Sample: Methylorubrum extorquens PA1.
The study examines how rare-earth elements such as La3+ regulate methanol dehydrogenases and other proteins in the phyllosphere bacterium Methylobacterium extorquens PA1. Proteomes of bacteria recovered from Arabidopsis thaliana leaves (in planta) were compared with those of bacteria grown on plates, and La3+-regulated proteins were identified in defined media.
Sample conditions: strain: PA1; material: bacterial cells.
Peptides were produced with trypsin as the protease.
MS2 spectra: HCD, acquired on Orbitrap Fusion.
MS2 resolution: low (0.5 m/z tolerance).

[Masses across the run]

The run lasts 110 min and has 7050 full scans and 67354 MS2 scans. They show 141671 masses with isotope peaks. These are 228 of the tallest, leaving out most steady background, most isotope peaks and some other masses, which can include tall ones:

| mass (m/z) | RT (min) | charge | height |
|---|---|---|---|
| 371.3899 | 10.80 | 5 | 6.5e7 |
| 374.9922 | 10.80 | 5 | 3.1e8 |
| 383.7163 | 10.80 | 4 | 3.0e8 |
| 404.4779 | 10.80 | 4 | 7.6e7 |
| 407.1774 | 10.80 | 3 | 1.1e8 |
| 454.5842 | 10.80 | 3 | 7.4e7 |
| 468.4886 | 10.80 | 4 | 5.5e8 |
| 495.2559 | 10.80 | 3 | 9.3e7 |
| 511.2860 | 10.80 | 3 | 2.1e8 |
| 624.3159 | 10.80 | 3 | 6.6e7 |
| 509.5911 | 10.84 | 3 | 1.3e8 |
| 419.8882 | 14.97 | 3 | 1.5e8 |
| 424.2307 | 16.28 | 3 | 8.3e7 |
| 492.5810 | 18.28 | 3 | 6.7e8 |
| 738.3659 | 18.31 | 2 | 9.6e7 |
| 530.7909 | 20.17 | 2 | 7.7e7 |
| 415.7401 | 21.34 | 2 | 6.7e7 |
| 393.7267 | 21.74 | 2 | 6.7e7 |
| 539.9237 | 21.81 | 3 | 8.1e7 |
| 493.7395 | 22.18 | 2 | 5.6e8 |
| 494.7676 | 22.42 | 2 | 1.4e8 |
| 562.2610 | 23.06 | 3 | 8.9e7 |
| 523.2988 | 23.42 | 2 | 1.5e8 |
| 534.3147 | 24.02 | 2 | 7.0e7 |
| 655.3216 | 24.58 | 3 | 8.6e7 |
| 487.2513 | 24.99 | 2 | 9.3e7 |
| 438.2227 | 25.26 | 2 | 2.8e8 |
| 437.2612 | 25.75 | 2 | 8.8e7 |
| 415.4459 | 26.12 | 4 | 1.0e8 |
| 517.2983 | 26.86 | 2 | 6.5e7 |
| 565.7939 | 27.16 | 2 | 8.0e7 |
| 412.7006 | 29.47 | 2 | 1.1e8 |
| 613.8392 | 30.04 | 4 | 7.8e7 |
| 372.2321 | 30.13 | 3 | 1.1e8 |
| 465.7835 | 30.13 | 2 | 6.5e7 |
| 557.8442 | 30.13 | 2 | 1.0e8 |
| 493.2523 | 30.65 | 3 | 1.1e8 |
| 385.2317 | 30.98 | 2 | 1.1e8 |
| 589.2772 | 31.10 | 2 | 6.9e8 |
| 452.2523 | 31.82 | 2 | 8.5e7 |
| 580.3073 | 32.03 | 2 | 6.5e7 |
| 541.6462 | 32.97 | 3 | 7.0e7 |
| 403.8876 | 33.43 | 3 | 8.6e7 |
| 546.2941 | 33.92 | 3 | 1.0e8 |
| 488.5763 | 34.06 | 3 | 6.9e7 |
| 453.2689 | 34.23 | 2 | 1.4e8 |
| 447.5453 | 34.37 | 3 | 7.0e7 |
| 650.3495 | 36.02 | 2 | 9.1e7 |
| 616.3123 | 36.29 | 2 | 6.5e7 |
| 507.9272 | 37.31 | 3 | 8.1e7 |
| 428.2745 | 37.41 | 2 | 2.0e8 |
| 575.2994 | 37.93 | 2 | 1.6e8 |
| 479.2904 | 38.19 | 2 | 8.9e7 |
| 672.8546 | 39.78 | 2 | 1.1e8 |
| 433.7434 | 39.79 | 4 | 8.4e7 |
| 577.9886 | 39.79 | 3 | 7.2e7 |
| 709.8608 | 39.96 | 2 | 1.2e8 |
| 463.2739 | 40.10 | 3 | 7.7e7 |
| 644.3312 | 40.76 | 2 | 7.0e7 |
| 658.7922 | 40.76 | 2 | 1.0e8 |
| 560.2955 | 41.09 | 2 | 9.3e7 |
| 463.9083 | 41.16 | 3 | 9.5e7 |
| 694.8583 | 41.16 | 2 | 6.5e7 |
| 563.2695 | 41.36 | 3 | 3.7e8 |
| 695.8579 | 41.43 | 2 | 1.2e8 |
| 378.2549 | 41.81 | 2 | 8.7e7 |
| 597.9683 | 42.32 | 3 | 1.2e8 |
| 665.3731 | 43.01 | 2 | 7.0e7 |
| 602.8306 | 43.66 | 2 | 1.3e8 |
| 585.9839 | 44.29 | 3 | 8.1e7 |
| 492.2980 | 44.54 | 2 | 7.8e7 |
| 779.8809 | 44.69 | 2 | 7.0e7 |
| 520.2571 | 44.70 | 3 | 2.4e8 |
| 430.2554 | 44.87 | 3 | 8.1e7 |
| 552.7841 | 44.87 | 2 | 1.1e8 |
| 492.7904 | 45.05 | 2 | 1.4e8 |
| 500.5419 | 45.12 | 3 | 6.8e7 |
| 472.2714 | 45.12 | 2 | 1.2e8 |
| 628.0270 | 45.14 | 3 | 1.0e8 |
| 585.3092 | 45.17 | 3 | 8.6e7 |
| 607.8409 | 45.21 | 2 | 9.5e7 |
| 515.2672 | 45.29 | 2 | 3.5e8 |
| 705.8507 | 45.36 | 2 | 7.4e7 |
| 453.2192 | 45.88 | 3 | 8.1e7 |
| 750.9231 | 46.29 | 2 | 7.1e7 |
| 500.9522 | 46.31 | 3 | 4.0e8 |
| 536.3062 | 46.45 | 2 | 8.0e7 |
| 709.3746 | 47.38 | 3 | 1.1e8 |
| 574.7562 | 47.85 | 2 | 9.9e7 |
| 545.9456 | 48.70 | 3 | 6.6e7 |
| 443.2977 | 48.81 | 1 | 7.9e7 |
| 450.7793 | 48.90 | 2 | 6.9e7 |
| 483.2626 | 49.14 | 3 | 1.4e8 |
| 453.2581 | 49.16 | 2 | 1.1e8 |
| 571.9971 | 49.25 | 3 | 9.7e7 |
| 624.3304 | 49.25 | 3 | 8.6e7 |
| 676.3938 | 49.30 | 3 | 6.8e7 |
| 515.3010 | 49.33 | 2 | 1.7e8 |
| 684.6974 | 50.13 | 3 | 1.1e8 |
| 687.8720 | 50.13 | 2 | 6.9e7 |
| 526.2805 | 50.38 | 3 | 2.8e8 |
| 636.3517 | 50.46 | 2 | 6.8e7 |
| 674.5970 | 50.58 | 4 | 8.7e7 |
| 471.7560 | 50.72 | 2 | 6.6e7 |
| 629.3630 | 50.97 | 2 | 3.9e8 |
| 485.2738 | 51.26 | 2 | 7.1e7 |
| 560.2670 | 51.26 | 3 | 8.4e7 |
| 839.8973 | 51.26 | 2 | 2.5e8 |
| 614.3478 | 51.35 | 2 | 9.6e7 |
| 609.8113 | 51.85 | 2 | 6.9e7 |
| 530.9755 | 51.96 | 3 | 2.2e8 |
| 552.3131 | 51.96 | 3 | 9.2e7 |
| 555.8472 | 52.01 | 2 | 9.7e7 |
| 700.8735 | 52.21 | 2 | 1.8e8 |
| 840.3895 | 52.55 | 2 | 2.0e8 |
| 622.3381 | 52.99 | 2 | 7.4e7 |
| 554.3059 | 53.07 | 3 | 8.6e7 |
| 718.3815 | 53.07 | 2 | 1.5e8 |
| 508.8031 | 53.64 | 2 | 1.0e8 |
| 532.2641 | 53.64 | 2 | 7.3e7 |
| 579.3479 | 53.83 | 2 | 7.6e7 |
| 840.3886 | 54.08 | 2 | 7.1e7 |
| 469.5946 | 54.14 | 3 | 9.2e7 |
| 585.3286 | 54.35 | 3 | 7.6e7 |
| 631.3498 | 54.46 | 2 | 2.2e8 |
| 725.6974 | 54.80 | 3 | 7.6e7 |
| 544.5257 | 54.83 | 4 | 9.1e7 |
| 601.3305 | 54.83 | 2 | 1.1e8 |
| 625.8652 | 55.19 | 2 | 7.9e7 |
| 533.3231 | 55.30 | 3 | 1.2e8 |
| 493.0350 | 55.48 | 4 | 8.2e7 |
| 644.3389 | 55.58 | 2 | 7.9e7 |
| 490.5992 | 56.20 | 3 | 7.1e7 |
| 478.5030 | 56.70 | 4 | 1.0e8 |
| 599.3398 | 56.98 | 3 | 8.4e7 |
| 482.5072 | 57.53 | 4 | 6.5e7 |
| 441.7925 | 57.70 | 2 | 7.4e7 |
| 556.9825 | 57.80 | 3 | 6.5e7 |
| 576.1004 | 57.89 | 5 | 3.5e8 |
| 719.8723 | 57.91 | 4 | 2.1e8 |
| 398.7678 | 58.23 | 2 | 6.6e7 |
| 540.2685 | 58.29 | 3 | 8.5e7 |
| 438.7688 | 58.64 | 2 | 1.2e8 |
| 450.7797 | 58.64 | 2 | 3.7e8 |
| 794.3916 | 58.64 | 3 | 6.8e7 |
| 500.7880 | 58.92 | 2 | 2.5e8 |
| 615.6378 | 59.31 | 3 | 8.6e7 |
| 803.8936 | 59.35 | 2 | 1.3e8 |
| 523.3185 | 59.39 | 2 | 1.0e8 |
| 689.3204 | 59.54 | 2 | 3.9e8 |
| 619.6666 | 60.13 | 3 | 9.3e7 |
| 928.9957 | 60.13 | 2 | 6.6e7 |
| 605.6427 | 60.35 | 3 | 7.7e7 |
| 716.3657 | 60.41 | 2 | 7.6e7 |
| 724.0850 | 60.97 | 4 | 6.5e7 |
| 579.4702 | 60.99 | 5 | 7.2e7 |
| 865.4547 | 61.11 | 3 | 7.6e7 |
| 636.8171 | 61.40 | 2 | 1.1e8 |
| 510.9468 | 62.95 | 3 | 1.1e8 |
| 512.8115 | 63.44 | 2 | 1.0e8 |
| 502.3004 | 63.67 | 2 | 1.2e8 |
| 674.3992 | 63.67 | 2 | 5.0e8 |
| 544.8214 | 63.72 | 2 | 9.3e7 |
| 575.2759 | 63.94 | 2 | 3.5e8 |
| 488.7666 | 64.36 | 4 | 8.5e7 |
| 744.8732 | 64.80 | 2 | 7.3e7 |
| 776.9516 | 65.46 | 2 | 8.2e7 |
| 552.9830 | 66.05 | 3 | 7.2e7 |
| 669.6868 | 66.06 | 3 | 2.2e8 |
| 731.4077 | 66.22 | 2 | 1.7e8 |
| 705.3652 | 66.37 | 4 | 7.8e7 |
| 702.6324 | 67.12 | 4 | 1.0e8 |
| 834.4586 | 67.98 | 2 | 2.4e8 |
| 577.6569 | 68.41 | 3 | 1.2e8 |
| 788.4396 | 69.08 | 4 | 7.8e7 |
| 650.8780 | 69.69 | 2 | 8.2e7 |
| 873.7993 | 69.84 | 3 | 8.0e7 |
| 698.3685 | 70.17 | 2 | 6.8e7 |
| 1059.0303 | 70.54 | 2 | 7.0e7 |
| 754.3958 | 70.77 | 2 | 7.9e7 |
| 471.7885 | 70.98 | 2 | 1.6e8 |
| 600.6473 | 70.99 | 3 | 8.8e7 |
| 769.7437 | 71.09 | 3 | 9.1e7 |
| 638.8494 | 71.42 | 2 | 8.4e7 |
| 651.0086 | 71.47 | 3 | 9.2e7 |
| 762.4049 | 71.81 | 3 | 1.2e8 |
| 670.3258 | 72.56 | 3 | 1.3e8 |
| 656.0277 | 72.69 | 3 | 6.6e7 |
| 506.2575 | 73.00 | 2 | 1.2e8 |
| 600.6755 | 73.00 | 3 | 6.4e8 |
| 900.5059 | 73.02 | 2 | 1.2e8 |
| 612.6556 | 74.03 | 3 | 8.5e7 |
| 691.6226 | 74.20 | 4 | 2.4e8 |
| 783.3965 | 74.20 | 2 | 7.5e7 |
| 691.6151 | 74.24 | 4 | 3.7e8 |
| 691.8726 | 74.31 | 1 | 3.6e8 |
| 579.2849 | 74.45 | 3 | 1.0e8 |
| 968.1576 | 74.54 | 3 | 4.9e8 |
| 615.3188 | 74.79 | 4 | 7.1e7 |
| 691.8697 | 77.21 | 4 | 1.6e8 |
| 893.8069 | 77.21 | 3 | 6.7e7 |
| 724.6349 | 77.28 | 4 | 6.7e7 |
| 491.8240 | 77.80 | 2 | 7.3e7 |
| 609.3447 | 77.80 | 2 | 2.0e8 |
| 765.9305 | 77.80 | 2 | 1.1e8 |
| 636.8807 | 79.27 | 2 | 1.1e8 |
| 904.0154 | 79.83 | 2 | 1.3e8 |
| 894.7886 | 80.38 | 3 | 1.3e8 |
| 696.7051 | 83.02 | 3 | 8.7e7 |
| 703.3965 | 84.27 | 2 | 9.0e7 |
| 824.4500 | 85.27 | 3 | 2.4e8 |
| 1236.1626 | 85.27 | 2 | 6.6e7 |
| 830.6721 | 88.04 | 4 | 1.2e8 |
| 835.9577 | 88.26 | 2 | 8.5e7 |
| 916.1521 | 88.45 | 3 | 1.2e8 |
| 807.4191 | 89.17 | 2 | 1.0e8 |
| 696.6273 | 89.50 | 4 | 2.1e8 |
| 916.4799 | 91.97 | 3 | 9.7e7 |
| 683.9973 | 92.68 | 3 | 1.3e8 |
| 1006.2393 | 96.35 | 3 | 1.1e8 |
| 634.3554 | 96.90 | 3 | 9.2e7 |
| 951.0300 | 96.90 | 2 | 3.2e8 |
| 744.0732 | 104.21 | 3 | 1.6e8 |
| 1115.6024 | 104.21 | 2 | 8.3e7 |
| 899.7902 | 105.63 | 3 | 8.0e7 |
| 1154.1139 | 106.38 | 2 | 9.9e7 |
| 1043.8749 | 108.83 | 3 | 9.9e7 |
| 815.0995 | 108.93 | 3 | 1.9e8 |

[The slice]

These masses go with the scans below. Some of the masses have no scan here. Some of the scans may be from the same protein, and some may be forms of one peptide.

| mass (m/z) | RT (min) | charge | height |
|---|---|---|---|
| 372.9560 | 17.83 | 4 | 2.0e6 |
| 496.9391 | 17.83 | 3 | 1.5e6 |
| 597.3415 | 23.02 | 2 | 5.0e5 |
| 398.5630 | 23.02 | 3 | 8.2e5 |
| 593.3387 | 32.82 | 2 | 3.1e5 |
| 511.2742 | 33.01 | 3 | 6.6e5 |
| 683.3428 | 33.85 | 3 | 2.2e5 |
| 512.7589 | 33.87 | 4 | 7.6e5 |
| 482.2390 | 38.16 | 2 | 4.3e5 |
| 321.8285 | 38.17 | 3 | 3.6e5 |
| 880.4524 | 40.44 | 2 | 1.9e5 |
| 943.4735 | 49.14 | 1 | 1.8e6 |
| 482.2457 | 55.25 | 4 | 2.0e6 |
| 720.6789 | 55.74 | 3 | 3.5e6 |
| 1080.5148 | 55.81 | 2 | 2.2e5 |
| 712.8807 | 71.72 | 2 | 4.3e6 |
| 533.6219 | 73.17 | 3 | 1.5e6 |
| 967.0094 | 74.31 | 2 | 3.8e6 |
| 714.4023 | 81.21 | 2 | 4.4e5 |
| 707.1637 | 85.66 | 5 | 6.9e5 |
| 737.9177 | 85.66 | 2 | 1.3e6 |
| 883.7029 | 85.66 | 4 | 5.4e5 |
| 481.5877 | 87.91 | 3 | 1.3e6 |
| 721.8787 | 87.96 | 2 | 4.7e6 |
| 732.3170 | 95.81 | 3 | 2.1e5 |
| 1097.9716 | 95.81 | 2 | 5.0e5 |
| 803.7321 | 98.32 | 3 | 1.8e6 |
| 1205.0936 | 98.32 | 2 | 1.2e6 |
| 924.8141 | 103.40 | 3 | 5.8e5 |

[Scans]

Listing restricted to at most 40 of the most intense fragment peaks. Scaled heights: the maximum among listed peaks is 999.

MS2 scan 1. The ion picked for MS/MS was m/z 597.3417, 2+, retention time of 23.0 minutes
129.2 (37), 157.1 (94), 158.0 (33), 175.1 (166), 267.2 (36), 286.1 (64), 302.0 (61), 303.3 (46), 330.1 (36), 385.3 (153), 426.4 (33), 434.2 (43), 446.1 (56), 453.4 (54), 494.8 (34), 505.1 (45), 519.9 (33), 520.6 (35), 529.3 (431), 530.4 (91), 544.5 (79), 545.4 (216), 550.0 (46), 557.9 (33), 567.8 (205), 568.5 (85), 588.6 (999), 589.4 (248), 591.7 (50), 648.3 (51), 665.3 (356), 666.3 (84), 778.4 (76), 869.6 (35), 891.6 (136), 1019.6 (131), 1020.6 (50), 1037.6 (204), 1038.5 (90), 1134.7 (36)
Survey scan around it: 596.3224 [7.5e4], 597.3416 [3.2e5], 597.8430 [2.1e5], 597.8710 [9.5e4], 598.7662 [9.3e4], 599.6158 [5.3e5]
Proposed sequence: RPAQPDLIQR (confidence 99%)
Fragment matches:
y1 175.1
y2 303.3
y4 529.3
y7 869.6
y9 1037.6
b4 453.4
b6 665.3
b7 778.4
b8 891.6
b9 1019.6
y1-H2O 157.1
y2-NH3 286.1
y7-H2O++ 426.4
b6-NH3 648.3
a1 129.2
precursor-H2O++ 588.6
y4 isotope 530.4
b6 isotope 666.3
y9 isotope 1038.5

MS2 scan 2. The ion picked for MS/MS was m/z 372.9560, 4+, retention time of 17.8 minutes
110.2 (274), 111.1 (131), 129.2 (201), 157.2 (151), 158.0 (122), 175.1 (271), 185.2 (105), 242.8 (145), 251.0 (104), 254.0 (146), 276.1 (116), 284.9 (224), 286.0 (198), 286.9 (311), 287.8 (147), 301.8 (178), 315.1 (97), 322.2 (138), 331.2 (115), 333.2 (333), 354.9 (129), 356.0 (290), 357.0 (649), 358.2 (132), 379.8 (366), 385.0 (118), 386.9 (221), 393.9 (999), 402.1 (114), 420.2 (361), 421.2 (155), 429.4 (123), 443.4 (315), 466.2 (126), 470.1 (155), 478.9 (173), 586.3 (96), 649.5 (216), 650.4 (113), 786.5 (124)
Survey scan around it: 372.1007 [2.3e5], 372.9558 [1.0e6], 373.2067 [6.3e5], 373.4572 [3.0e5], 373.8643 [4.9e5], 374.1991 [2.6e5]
Proposed sequence: ALHAQGAHVALSGTR (confidence 99%)
Fragment matches:
y1 175.1
y2 276.1
y3 333.2
y4 420.2
b2 185.2
b3 322.2
b8 786.5
b8++ 393.9
b9++ 443.4
b10++ 478.9
y3-H2O 315.1

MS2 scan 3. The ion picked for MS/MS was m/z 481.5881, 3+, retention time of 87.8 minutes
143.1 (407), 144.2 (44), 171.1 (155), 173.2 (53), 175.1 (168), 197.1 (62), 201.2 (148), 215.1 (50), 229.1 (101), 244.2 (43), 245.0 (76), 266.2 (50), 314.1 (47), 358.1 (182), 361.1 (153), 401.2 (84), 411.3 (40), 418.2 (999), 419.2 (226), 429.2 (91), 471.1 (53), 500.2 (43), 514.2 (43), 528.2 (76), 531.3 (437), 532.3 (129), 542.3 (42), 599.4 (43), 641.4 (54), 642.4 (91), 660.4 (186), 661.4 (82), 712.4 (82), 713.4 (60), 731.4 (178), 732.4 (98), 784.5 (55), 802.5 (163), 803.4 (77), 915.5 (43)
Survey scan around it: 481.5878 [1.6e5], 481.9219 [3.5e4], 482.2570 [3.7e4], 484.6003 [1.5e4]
Proposed sequence: AVLDELAAELGGER (confidence 99%)
Fragment matches:
y1 175.1
y3 361.1
y4 418.2
y5 531.3
y6 660.4
y7 731.4
y8 802.5
y9 915.5
b2 171.1
b5 528.2
b6 641.4
b7 712.4
y4-NH3 401.2
y6-H2O 642.4
y8-H2O 784.5
a2 143.1
y4 isotope 419.2
y5 isotope 532.3
y6 isotope 661.4
y7 isotope 732.4
y8 isotope 803.4

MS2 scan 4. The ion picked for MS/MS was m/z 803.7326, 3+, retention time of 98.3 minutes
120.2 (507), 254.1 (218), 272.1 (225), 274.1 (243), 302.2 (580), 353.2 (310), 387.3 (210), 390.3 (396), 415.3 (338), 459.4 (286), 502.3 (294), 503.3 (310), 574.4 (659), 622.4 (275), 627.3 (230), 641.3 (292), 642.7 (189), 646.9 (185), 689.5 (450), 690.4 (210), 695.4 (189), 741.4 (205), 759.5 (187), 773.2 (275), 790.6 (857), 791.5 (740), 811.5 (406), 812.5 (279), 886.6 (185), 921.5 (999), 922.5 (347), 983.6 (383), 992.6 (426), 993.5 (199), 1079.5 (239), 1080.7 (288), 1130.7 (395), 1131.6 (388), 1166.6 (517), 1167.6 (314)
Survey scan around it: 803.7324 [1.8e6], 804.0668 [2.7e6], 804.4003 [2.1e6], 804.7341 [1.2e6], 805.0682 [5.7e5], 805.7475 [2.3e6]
Proposed sequence: GITVNC[Carbamidomethyl]IAPGFISSAMTDALNEK (confidence 99%)
Fragment matches:
y3 390.3
y4 503.3
y5 574.4
y6 689.5
y7 790.6
y8 921.5
y9 992.6
y10 1079.5
y11 1166.6
b10 983.6
b11 1130.7
b12++ 622.4
b6-H2O 627.3
b7-NH3 741.4
b8-H2O 811.5
imm. F 120.2
y6 isotope 690.4
y8 isotope 922.5
y9 isotope 993.5
y11 isotope 1167.6

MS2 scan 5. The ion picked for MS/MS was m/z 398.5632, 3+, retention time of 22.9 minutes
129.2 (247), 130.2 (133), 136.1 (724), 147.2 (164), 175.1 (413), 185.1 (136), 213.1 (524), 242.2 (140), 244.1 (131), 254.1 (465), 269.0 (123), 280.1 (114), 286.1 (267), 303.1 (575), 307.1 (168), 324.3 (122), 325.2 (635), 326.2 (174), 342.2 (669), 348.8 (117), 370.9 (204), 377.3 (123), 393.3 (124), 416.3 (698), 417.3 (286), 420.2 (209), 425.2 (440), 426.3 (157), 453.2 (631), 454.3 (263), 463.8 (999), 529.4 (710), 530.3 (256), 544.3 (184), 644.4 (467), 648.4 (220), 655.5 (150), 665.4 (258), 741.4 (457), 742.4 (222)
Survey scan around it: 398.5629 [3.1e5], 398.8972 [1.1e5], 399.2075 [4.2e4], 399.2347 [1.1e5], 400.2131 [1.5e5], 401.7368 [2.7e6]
Same neutral mass as scan 1, in a different charge state and at about the same time. Shared peaks include that scan's b4, b6, y1, y2 and y4.
Proposed sequence: RPAQPDLIQR (confidence 99%)
Fragment matches:
y1 175.1
y2 303.1
y3 416.3
y4 529.4
y5 644.4
y6 741.4
b2 254.1
b3 325.2
b4 453.2
b6 665.4
y2-NH3 286.1
b6-H2O++ 324.3
a1 129.2
b4 isotope 454.3
y4 isotope 530.3
y6 isotope 742.4

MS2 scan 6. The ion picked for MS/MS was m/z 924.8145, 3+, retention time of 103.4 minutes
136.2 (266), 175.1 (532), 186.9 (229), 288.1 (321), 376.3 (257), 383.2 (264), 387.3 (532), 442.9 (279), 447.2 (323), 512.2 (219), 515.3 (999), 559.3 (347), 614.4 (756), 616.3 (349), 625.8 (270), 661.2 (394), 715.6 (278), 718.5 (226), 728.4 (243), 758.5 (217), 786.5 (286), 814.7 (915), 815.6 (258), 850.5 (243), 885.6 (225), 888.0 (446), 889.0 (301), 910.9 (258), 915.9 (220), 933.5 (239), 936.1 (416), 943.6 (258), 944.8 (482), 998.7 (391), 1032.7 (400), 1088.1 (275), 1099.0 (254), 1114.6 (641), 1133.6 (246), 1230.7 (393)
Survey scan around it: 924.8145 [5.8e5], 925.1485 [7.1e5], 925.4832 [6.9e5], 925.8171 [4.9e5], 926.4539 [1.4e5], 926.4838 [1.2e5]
Proposed sequence: AMEAGVGVGILPDYAVDGNESLVQVLR (confidence 99%)
Fragment matches:
y1 175.1
y2 288.1
y3 387.3
y4 515.3
y5 614.4
y7 814.7
y8 943.6
y10 1114.6
y16++ 888.0
y17++ 944.8
b6 559.3
b7 616.3
b10 885.6
b11 998.7
b19++ 915.9
imm. Y 136.2
y7 isotope 815.6

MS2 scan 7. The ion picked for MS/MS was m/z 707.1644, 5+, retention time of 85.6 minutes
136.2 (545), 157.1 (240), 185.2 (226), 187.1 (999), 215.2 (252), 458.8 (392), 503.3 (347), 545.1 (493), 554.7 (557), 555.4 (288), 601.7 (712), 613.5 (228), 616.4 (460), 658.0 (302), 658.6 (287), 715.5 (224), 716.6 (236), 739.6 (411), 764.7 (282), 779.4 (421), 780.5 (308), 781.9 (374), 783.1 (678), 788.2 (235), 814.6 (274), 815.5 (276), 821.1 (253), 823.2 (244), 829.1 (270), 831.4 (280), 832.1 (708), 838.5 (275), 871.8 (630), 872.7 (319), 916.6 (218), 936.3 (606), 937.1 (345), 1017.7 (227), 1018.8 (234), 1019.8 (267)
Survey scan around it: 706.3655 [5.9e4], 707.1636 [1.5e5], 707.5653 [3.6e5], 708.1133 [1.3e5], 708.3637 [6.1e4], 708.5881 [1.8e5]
Proposed sequence: TISDLDEHRLVSFGGNEPSYLLATHYLASIGR (confidence 90%)
Fragment matches:
y5 503.3
y6 616.4
y7 779.4
y8 916.6
y8++ 458.8
y9 1017.7
y10++ 545.1
y12++ 658.0
y13++ 739.6
y14++ 783.1
y15++ 831.4
b2 215.2
b15++ 814.6
b16++ 871.8
b17++ 936.3
b22+++ 815.5
y1-H2O 157.1
a2 187.1
imm. Y 136.2

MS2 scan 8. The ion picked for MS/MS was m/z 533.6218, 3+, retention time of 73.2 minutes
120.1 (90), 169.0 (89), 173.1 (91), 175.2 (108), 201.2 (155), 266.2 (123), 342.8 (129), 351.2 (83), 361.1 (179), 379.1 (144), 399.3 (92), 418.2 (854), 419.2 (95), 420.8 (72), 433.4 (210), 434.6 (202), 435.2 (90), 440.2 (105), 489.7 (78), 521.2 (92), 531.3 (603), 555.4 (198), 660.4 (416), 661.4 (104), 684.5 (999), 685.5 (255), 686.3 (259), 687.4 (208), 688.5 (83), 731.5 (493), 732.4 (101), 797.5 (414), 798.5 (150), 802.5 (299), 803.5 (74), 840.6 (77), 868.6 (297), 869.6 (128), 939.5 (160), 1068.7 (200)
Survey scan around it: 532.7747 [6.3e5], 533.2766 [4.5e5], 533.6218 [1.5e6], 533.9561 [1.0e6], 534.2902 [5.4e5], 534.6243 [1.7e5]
Against scan 3, the neutral mass is about 156.10 Da heavier. The peaks in common include that scan's y1, y3, y4, y5, y6, y7 and y8. Shifted by that mass: scan 3's b5 to 684.5 (b6 here), b6 to 797.5 (b7 here), b7 to 868.6 (b8 here).
Proposed sequence: RAVLDELAAELGGER (confidence 99%)
Fragment matches:
y1 175.2
y3 361.1
y4 418.2
y5 531.3
y5++ 266.2
y6 660.4
y7 731.5
y8 802.5
y13++ 686.3
b4 440.2
b5 555.4
b6 684.5
b6++ 342.8
b7 797.5
b7++ 399.3
b8 868.6
b8++ 435.2
b9 939.5
b10 1068.7
y4 isotope 419.2
y6 isotope 661.4
b6 isotope 685.5
y7 isotope 732.4
b7 isotope 798.5
y8 isotope 803.5
b8 isotope 869.6

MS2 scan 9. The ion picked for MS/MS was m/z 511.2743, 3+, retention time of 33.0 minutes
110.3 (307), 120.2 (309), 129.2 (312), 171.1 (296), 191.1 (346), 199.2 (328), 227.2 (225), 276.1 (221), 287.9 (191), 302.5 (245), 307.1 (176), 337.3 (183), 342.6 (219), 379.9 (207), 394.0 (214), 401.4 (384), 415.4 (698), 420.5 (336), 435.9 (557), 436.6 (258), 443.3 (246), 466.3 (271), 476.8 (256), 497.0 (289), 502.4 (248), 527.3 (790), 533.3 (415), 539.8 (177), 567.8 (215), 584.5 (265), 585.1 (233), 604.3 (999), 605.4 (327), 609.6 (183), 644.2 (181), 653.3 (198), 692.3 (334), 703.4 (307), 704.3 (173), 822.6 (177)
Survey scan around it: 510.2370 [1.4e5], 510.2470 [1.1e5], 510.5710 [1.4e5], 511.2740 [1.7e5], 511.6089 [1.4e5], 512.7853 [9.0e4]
Proposed sequence: [Carbamyl]-ALHAQGAHVALSGTR (confidence 75%)
Fragment matches:
y2 276.1
y5 533.3
y6 604.3
y7 703.4
y12++ 584.5
y13++ 653.3
y13+++ 435.9
b7 692.3
b8++ 415.4
y11-H2O++ 539.8
a3 337.3
y8++ or y4 420.5
imm. H 110.3
y6 isotope 605.4
y7 isotope 704.3

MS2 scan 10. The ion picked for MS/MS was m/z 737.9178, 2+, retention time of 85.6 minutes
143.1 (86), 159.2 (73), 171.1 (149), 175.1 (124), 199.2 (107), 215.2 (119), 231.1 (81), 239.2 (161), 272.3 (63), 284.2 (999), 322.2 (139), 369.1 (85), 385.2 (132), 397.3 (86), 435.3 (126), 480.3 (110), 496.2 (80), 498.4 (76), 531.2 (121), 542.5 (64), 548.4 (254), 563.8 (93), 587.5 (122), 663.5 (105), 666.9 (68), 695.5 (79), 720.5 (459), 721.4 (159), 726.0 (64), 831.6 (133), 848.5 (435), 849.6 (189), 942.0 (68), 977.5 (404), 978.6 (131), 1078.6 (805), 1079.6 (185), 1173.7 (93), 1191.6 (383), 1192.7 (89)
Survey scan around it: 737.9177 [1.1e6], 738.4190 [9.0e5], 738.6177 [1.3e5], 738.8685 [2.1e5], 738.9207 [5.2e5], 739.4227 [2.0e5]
Proposed sequence: GLILTEQGDLLFR (confidence 99%)
Fragment matches:
y1 175.1
y2 322.2
y3 435.3
y4 548.4
y5 663.5
y6 720.5
y7 848.5
y8 977.5
y9 1078.6
y10 1191.6
b2 171.1
b3 284.2
b4 397.3
b5 498.4
y10-H2O 1173.7
y10-H2O++ 587.5
b5-H2O 480.3
a2 143.1
y6 isotope 721.4
y7 isotope 849.6
y8 isotope 978.6
y9 isotope 1079.6
y10 isotope 1192.7

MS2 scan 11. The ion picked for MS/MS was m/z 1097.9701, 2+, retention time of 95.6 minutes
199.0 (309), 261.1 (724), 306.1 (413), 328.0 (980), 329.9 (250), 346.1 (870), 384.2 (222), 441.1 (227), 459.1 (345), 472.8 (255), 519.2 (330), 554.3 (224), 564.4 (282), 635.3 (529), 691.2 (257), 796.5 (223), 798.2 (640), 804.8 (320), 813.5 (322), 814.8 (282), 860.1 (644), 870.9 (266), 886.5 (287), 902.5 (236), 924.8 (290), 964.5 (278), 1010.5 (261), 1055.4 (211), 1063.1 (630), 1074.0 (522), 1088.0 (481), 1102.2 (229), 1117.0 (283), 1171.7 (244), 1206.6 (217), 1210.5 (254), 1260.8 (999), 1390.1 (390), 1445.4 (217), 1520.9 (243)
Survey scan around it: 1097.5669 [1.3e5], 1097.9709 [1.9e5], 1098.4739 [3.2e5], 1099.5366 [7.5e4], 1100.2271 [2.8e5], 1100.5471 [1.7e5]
Proposed sequence: ESEMPTMESYLVYAEEMR (confidence 99%)
Fragment matches:
y2 306.1
y4 564.4
y5 635.3
y6 798.2
y8 1010.5
y10 1260.8
y12 1520.9
y14++ 860.1
b3 346.1
b2-H2O 199.0
b3-H2O 328.0
b4-H2O 459.1

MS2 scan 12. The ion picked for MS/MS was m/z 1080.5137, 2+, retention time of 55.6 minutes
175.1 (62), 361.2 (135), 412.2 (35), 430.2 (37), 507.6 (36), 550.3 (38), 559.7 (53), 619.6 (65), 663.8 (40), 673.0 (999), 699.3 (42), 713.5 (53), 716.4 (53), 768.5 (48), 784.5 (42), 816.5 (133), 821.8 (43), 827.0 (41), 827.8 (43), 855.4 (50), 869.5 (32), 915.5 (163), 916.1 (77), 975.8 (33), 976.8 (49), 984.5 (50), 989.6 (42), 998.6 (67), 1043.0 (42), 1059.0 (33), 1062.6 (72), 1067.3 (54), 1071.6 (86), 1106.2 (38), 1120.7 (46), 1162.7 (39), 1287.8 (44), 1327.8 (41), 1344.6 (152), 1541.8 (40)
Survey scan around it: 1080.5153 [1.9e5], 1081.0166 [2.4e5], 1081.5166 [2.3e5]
Proposed sequence: AGSDVIGTDPEIRTEEEWR (confidence 90%)
Fragment matches:
y1 175.1
y2 361.2
y10 1344.6
y10++ 673.0
y15++ 915.5
b5 430.2
b9 816.5
b15 1541.8
y10-NH3 1327.8
b5-H2O 412.2
precursor-H2O++ 1071.6

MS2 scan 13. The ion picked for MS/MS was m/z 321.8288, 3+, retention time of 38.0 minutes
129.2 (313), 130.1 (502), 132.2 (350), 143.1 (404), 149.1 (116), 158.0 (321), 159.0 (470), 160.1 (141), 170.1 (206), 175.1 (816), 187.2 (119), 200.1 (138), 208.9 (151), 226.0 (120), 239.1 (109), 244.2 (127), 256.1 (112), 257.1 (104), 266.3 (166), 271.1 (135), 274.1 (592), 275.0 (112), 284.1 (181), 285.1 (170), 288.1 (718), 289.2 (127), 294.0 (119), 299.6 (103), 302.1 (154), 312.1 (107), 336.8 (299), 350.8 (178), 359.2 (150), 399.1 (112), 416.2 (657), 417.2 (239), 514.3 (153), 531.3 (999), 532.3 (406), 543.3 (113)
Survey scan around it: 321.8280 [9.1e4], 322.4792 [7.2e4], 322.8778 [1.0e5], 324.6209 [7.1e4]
Proposed sequence: MDWDKIR (confidence 99%)
Fragment matches:
y1 175.1
y2 288.1
y3 416.2
y4 531.3
y4++ 266.3
y5++ 359.2
y2-NH3 271.1
imm. W 159.0
y3 isotope 417.2
y4 isotope 532.3

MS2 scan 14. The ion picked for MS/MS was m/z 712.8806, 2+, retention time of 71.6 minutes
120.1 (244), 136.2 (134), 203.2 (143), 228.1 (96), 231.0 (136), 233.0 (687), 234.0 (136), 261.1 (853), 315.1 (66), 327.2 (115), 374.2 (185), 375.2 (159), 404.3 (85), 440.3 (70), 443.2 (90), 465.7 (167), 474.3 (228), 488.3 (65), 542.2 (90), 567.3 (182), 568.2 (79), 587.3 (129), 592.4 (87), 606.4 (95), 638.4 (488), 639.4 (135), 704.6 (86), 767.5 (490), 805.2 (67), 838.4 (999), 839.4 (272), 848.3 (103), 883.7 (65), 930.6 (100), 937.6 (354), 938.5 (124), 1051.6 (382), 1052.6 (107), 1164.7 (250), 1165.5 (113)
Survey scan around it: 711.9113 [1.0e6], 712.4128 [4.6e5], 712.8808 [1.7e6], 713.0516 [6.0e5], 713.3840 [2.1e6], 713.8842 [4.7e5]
Proposed sequence: IFLNVAEAGSFTR (confidence 99%)
Fragment matches:
y5 567.3
y6 638.4
y7 767.5
y8 838.4
y9 937.6
y10 1051.6
y11 1164.7
b2 261.1
b3 374.2
b4 488.3
b5 587.3
a2 233.0
imm. F 120.1
y5 isotope 568.2
y6 isotope 639.4
y8 isotope 839.4
y9 isotope 938.5
y10 isotope 1052.6
y11 isotope 1165.5

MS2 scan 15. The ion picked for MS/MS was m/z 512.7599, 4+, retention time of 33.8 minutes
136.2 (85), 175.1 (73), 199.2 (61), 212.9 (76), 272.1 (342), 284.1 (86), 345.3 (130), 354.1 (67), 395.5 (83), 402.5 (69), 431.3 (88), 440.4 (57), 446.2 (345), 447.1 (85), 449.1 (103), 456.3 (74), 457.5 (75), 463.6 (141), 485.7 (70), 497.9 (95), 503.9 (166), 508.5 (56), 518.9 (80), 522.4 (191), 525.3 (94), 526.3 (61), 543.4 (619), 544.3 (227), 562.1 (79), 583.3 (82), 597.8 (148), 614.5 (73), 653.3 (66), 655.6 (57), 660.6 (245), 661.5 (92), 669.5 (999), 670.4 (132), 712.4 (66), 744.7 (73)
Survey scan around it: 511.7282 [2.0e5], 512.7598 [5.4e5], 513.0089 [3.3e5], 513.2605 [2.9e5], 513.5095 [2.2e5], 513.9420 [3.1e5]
Proposed sequence: C[Carbamidomethyl]KGHLGHVFEDGPAPTGLR (confidence 99%)
Fragment matches:
y1 175.1
y3 345.3
y4 446.2
y5 543.4
y6 614.5
b6 653.3
b9++ 518.9
b10++ 583.3
b12++ 669.5
y5-H2O 525.3
y10-H2O++ 497.9
b12-H2O++ 660.6
y5++ or b2-NH3 272.1
precursor-H2O++++ 508.5
y4 isotope 447.1
y5 isotope 544.3

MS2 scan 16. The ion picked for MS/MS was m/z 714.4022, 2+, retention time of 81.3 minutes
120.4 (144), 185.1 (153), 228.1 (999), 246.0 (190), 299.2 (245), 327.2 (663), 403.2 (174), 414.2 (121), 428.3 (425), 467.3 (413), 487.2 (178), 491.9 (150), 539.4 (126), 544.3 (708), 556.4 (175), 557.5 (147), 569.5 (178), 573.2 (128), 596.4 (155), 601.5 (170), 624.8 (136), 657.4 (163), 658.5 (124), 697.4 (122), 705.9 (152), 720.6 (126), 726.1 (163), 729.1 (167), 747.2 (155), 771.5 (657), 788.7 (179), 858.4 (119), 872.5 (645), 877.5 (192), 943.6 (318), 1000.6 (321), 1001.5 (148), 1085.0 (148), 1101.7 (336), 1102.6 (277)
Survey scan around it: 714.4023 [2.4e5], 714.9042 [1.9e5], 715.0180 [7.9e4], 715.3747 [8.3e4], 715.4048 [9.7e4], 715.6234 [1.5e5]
Proposed sequence: [Carbamyl]-ALVTGATGGLGGAIAR (confidence 90%)
Fragment matches:
y2 246.0
y5 487.2
y6 544.3
y9 771.5
y10 872.5
y11 943.6
y12 1000.6
y13 1101.7
b2 228.1
b3 327.2
b4 428.3
b6 556.4
b5-H2O 467.3
a3 299.2
b7 or y7 657.4
y12 isotope 1001.5
y13 isotope 1102.6

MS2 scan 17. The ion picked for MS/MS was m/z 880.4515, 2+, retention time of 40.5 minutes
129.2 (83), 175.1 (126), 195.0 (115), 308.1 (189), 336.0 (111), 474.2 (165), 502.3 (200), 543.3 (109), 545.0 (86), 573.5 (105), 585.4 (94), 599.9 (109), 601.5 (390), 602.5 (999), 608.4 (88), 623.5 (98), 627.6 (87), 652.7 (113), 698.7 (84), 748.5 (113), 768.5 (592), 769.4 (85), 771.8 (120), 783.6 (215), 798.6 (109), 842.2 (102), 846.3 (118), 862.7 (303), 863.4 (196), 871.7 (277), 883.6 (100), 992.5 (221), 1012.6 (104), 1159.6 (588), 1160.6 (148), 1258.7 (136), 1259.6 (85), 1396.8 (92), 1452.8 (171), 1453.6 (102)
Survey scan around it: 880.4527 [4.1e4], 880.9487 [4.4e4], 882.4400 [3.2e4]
Proposed sequence: GHLGHVFEDGPAPTGLR (confidence 99%)
Fragment matches:
y1 175.1
y5 543.3
y8 768.5
y9 883.6
y10 1012.6
y11 1159.6
y12 1258.7
y13++ 698.7
y14 1452.8
y15++ 783.6
b2 195.0
b3 308.1
b5 502.3
b6 601.5
b7 748.5
b9 992.5
a5 474.2
precursor-H2O++ 871.7
y8 isotope 769.4
y11 isotope 1160.6
y12 isotope 1259.6
y14 isotope 1453.6

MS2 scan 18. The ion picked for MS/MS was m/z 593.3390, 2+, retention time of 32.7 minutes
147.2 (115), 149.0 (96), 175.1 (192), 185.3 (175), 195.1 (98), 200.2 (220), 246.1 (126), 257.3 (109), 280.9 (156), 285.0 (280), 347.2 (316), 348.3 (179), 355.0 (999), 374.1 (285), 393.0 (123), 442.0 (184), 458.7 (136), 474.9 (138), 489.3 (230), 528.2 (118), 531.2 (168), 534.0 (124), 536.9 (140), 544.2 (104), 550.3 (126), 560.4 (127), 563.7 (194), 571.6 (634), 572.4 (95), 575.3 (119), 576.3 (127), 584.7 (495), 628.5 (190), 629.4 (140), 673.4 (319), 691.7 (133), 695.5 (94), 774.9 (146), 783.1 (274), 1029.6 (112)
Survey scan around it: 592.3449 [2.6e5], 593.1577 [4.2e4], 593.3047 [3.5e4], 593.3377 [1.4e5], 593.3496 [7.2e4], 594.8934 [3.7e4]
Proposed sequence: RLNAAITVDGR (confidence 40%)
Fragment matches:
y1 175.1
y3 347.2
y9++ 458.7
y10 1029.6
precursor-H2O++ 584.7

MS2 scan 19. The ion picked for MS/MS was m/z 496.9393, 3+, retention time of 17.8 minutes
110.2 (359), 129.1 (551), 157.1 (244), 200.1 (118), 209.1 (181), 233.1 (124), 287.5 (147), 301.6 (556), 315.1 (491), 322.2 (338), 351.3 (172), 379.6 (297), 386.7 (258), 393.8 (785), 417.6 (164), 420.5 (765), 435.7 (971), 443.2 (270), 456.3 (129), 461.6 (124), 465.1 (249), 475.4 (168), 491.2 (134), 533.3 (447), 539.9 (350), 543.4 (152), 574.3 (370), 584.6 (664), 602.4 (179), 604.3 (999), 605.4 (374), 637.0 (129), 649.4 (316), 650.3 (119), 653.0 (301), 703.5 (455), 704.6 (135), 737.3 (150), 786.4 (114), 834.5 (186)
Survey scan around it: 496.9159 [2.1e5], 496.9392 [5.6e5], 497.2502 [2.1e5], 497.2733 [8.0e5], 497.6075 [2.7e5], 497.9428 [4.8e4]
Same neutral mass as scan 2, at another charge and at about the same time. Recurring here: scan 2's b3, b8, b8++ and b9++.
Proposed sequence: ALHAQGAHVALSGTR (confidence 99%)
Fragment matches:
y5 533.3
y6 604.3
y7 703.5
y9++ 456.3
y12++ 584.6
y13++ 653.0
y13+++ 435.7
b3 322.2
b7 649.4
b8 786.4
b8++ 393.8
b9++ 443.2
y1-H2O or a2 157.1
precursor-H2O+++ 491.2
imm. H 110.2
y6 isotope 605.4
b7 isotope 650.3
y7 isotope 704.6

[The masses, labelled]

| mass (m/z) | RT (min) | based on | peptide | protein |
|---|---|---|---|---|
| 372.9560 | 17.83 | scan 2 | ALHAQGAHVALSGTR | fabG |
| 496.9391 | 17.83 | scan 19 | ALHAQGAHVALSGTR | fabG |
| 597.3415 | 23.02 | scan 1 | RPAQPDLIQR | LysR family transcriptional regulator (A0A1S1NXM7) |
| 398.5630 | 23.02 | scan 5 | RPAQPDLIQR | LysR family transcriptional regulator (A0A1S1NXM7) |
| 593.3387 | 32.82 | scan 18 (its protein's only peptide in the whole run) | RLNAAITVDGR (only a guess) | ABC transporter substrate-binding protein (A0AAX3WK95), if the peptide is right (rests on one peptide) |
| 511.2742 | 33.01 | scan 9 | [Carbamyl]-ALHAQGAHVALSGTR (uncertain) | fabG, if the peptide is right |
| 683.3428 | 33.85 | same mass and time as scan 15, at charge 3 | C[Carbamidomethyl]KGHLGHVFEDGPAPTGLR | peptide-methionine (R)-S-oxide reductase (B7L0M8) |
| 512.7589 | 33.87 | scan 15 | C[Carbamidomethyl]KGHLGHVFEDGPAPTGLR | peptide-methionine (R)-S-oxide reductase (B7L0M8) |
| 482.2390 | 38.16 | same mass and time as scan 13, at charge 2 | MDWDKIR | LysR family transcriptional regulator (A0A1S1NXM7) |
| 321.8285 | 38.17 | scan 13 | MDWDKIR | LysR family transcriptional regulator (A0A1S1NXM7) |
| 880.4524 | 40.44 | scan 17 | GHLGHVFEDGPAPTGLR | peptide-methionine (R)-S-oxide reductase (B7L0M8) |
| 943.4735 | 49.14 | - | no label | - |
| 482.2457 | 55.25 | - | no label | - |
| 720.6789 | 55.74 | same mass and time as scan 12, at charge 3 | AGSDVIGTDPEIRTEEEWR | peptide-methionine (R)-S-oxide reductase (B7L0M8) |
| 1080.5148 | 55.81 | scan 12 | AGSDVIGTDPEIRTEEEWR | peptide-methionine (R)-S-oxide reductase (B7L0M8) |
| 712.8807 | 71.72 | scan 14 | IFLNVAEAGSFTR | LysR family transcriptional regulator (A0A1S1NXM7) |
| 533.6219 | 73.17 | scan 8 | RAVLDELAAELGGER | fabG |
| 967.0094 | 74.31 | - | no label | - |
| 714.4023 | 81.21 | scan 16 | [Carbamyl]-ALVTGATGGLGGAIAR | fabG |
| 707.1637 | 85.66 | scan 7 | TISDLDEHRLVSFGGNEPSYLLATHYLASIGR | LysR family transcriptional regulator (A0A1S1NXM7) |
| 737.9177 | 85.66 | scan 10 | GLILTEQGDLLFR | LysR family transcriptional regulator (A0A1S1NXM7) |
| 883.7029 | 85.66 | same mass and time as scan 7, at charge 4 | TISDLDEHRLVSFGGNEPSYLLATHYLASIGR | LysR family transcriptional regulator (A0A1S1NXM7) |
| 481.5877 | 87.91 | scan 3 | AVLDELAAELGGER | fabG |
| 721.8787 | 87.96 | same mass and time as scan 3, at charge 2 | AVLDELAAELGGER | fabG |
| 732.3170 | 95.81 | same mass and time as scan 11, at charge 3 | ESEMPTMESYLVYAEEMR | LysR family transcriptional regulator (A0A1S1NXM7) |
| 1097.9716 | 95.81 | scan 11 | ESEMPTMESYLVYAEEMR | LysR family transcriptional regulator (A0A1S1NXM7) |
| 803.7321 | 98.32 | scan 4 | GITVNC[Carbamidomethyl]IAPGFISSAMTDALNEK | fabG |
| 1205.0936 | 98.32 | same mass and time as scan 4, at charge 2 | GITVNC[Carbamidomethyl]IAPGFISSAMTDALNEK | fabG |
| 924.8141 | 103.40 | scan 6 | AMEAGVGVGILPDYAVDGNESLVQVLR | LysR family transcriptional regulator (A0A1S1NXM7) |

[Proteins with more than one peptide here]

- Scans 1, 5, 6, 7, 10, 11, 13 and 14: 7 peptides of LysR family transcriptional regulator (BK022_18770, A0A1S1NXM7, Methylorubrum extorquens). These scans cover residues 1-20, 54-66, 146-155, 179-210 and 231-275 of its 296 residues.
- Scans 2, 3, 4, 8, 16 and 19: 5 peptides of 3-oxoacyl-[acyl-carrier-protein] reductase (fabG, A0A1P8QKX0, Methylorubrum extorquens). These scans cover residues 9-54 and 175-197 of its 246 residues. Scan 9 may belong here too.
- Scans 12, 15 and 17: 3 peptides of peptide-methionine (R)-S-oxide reductase (Mchl_0833, B7L0M8, Methylorubrum extorquens). These scans cover residues 2-20 and 106-124 of its 138 residues.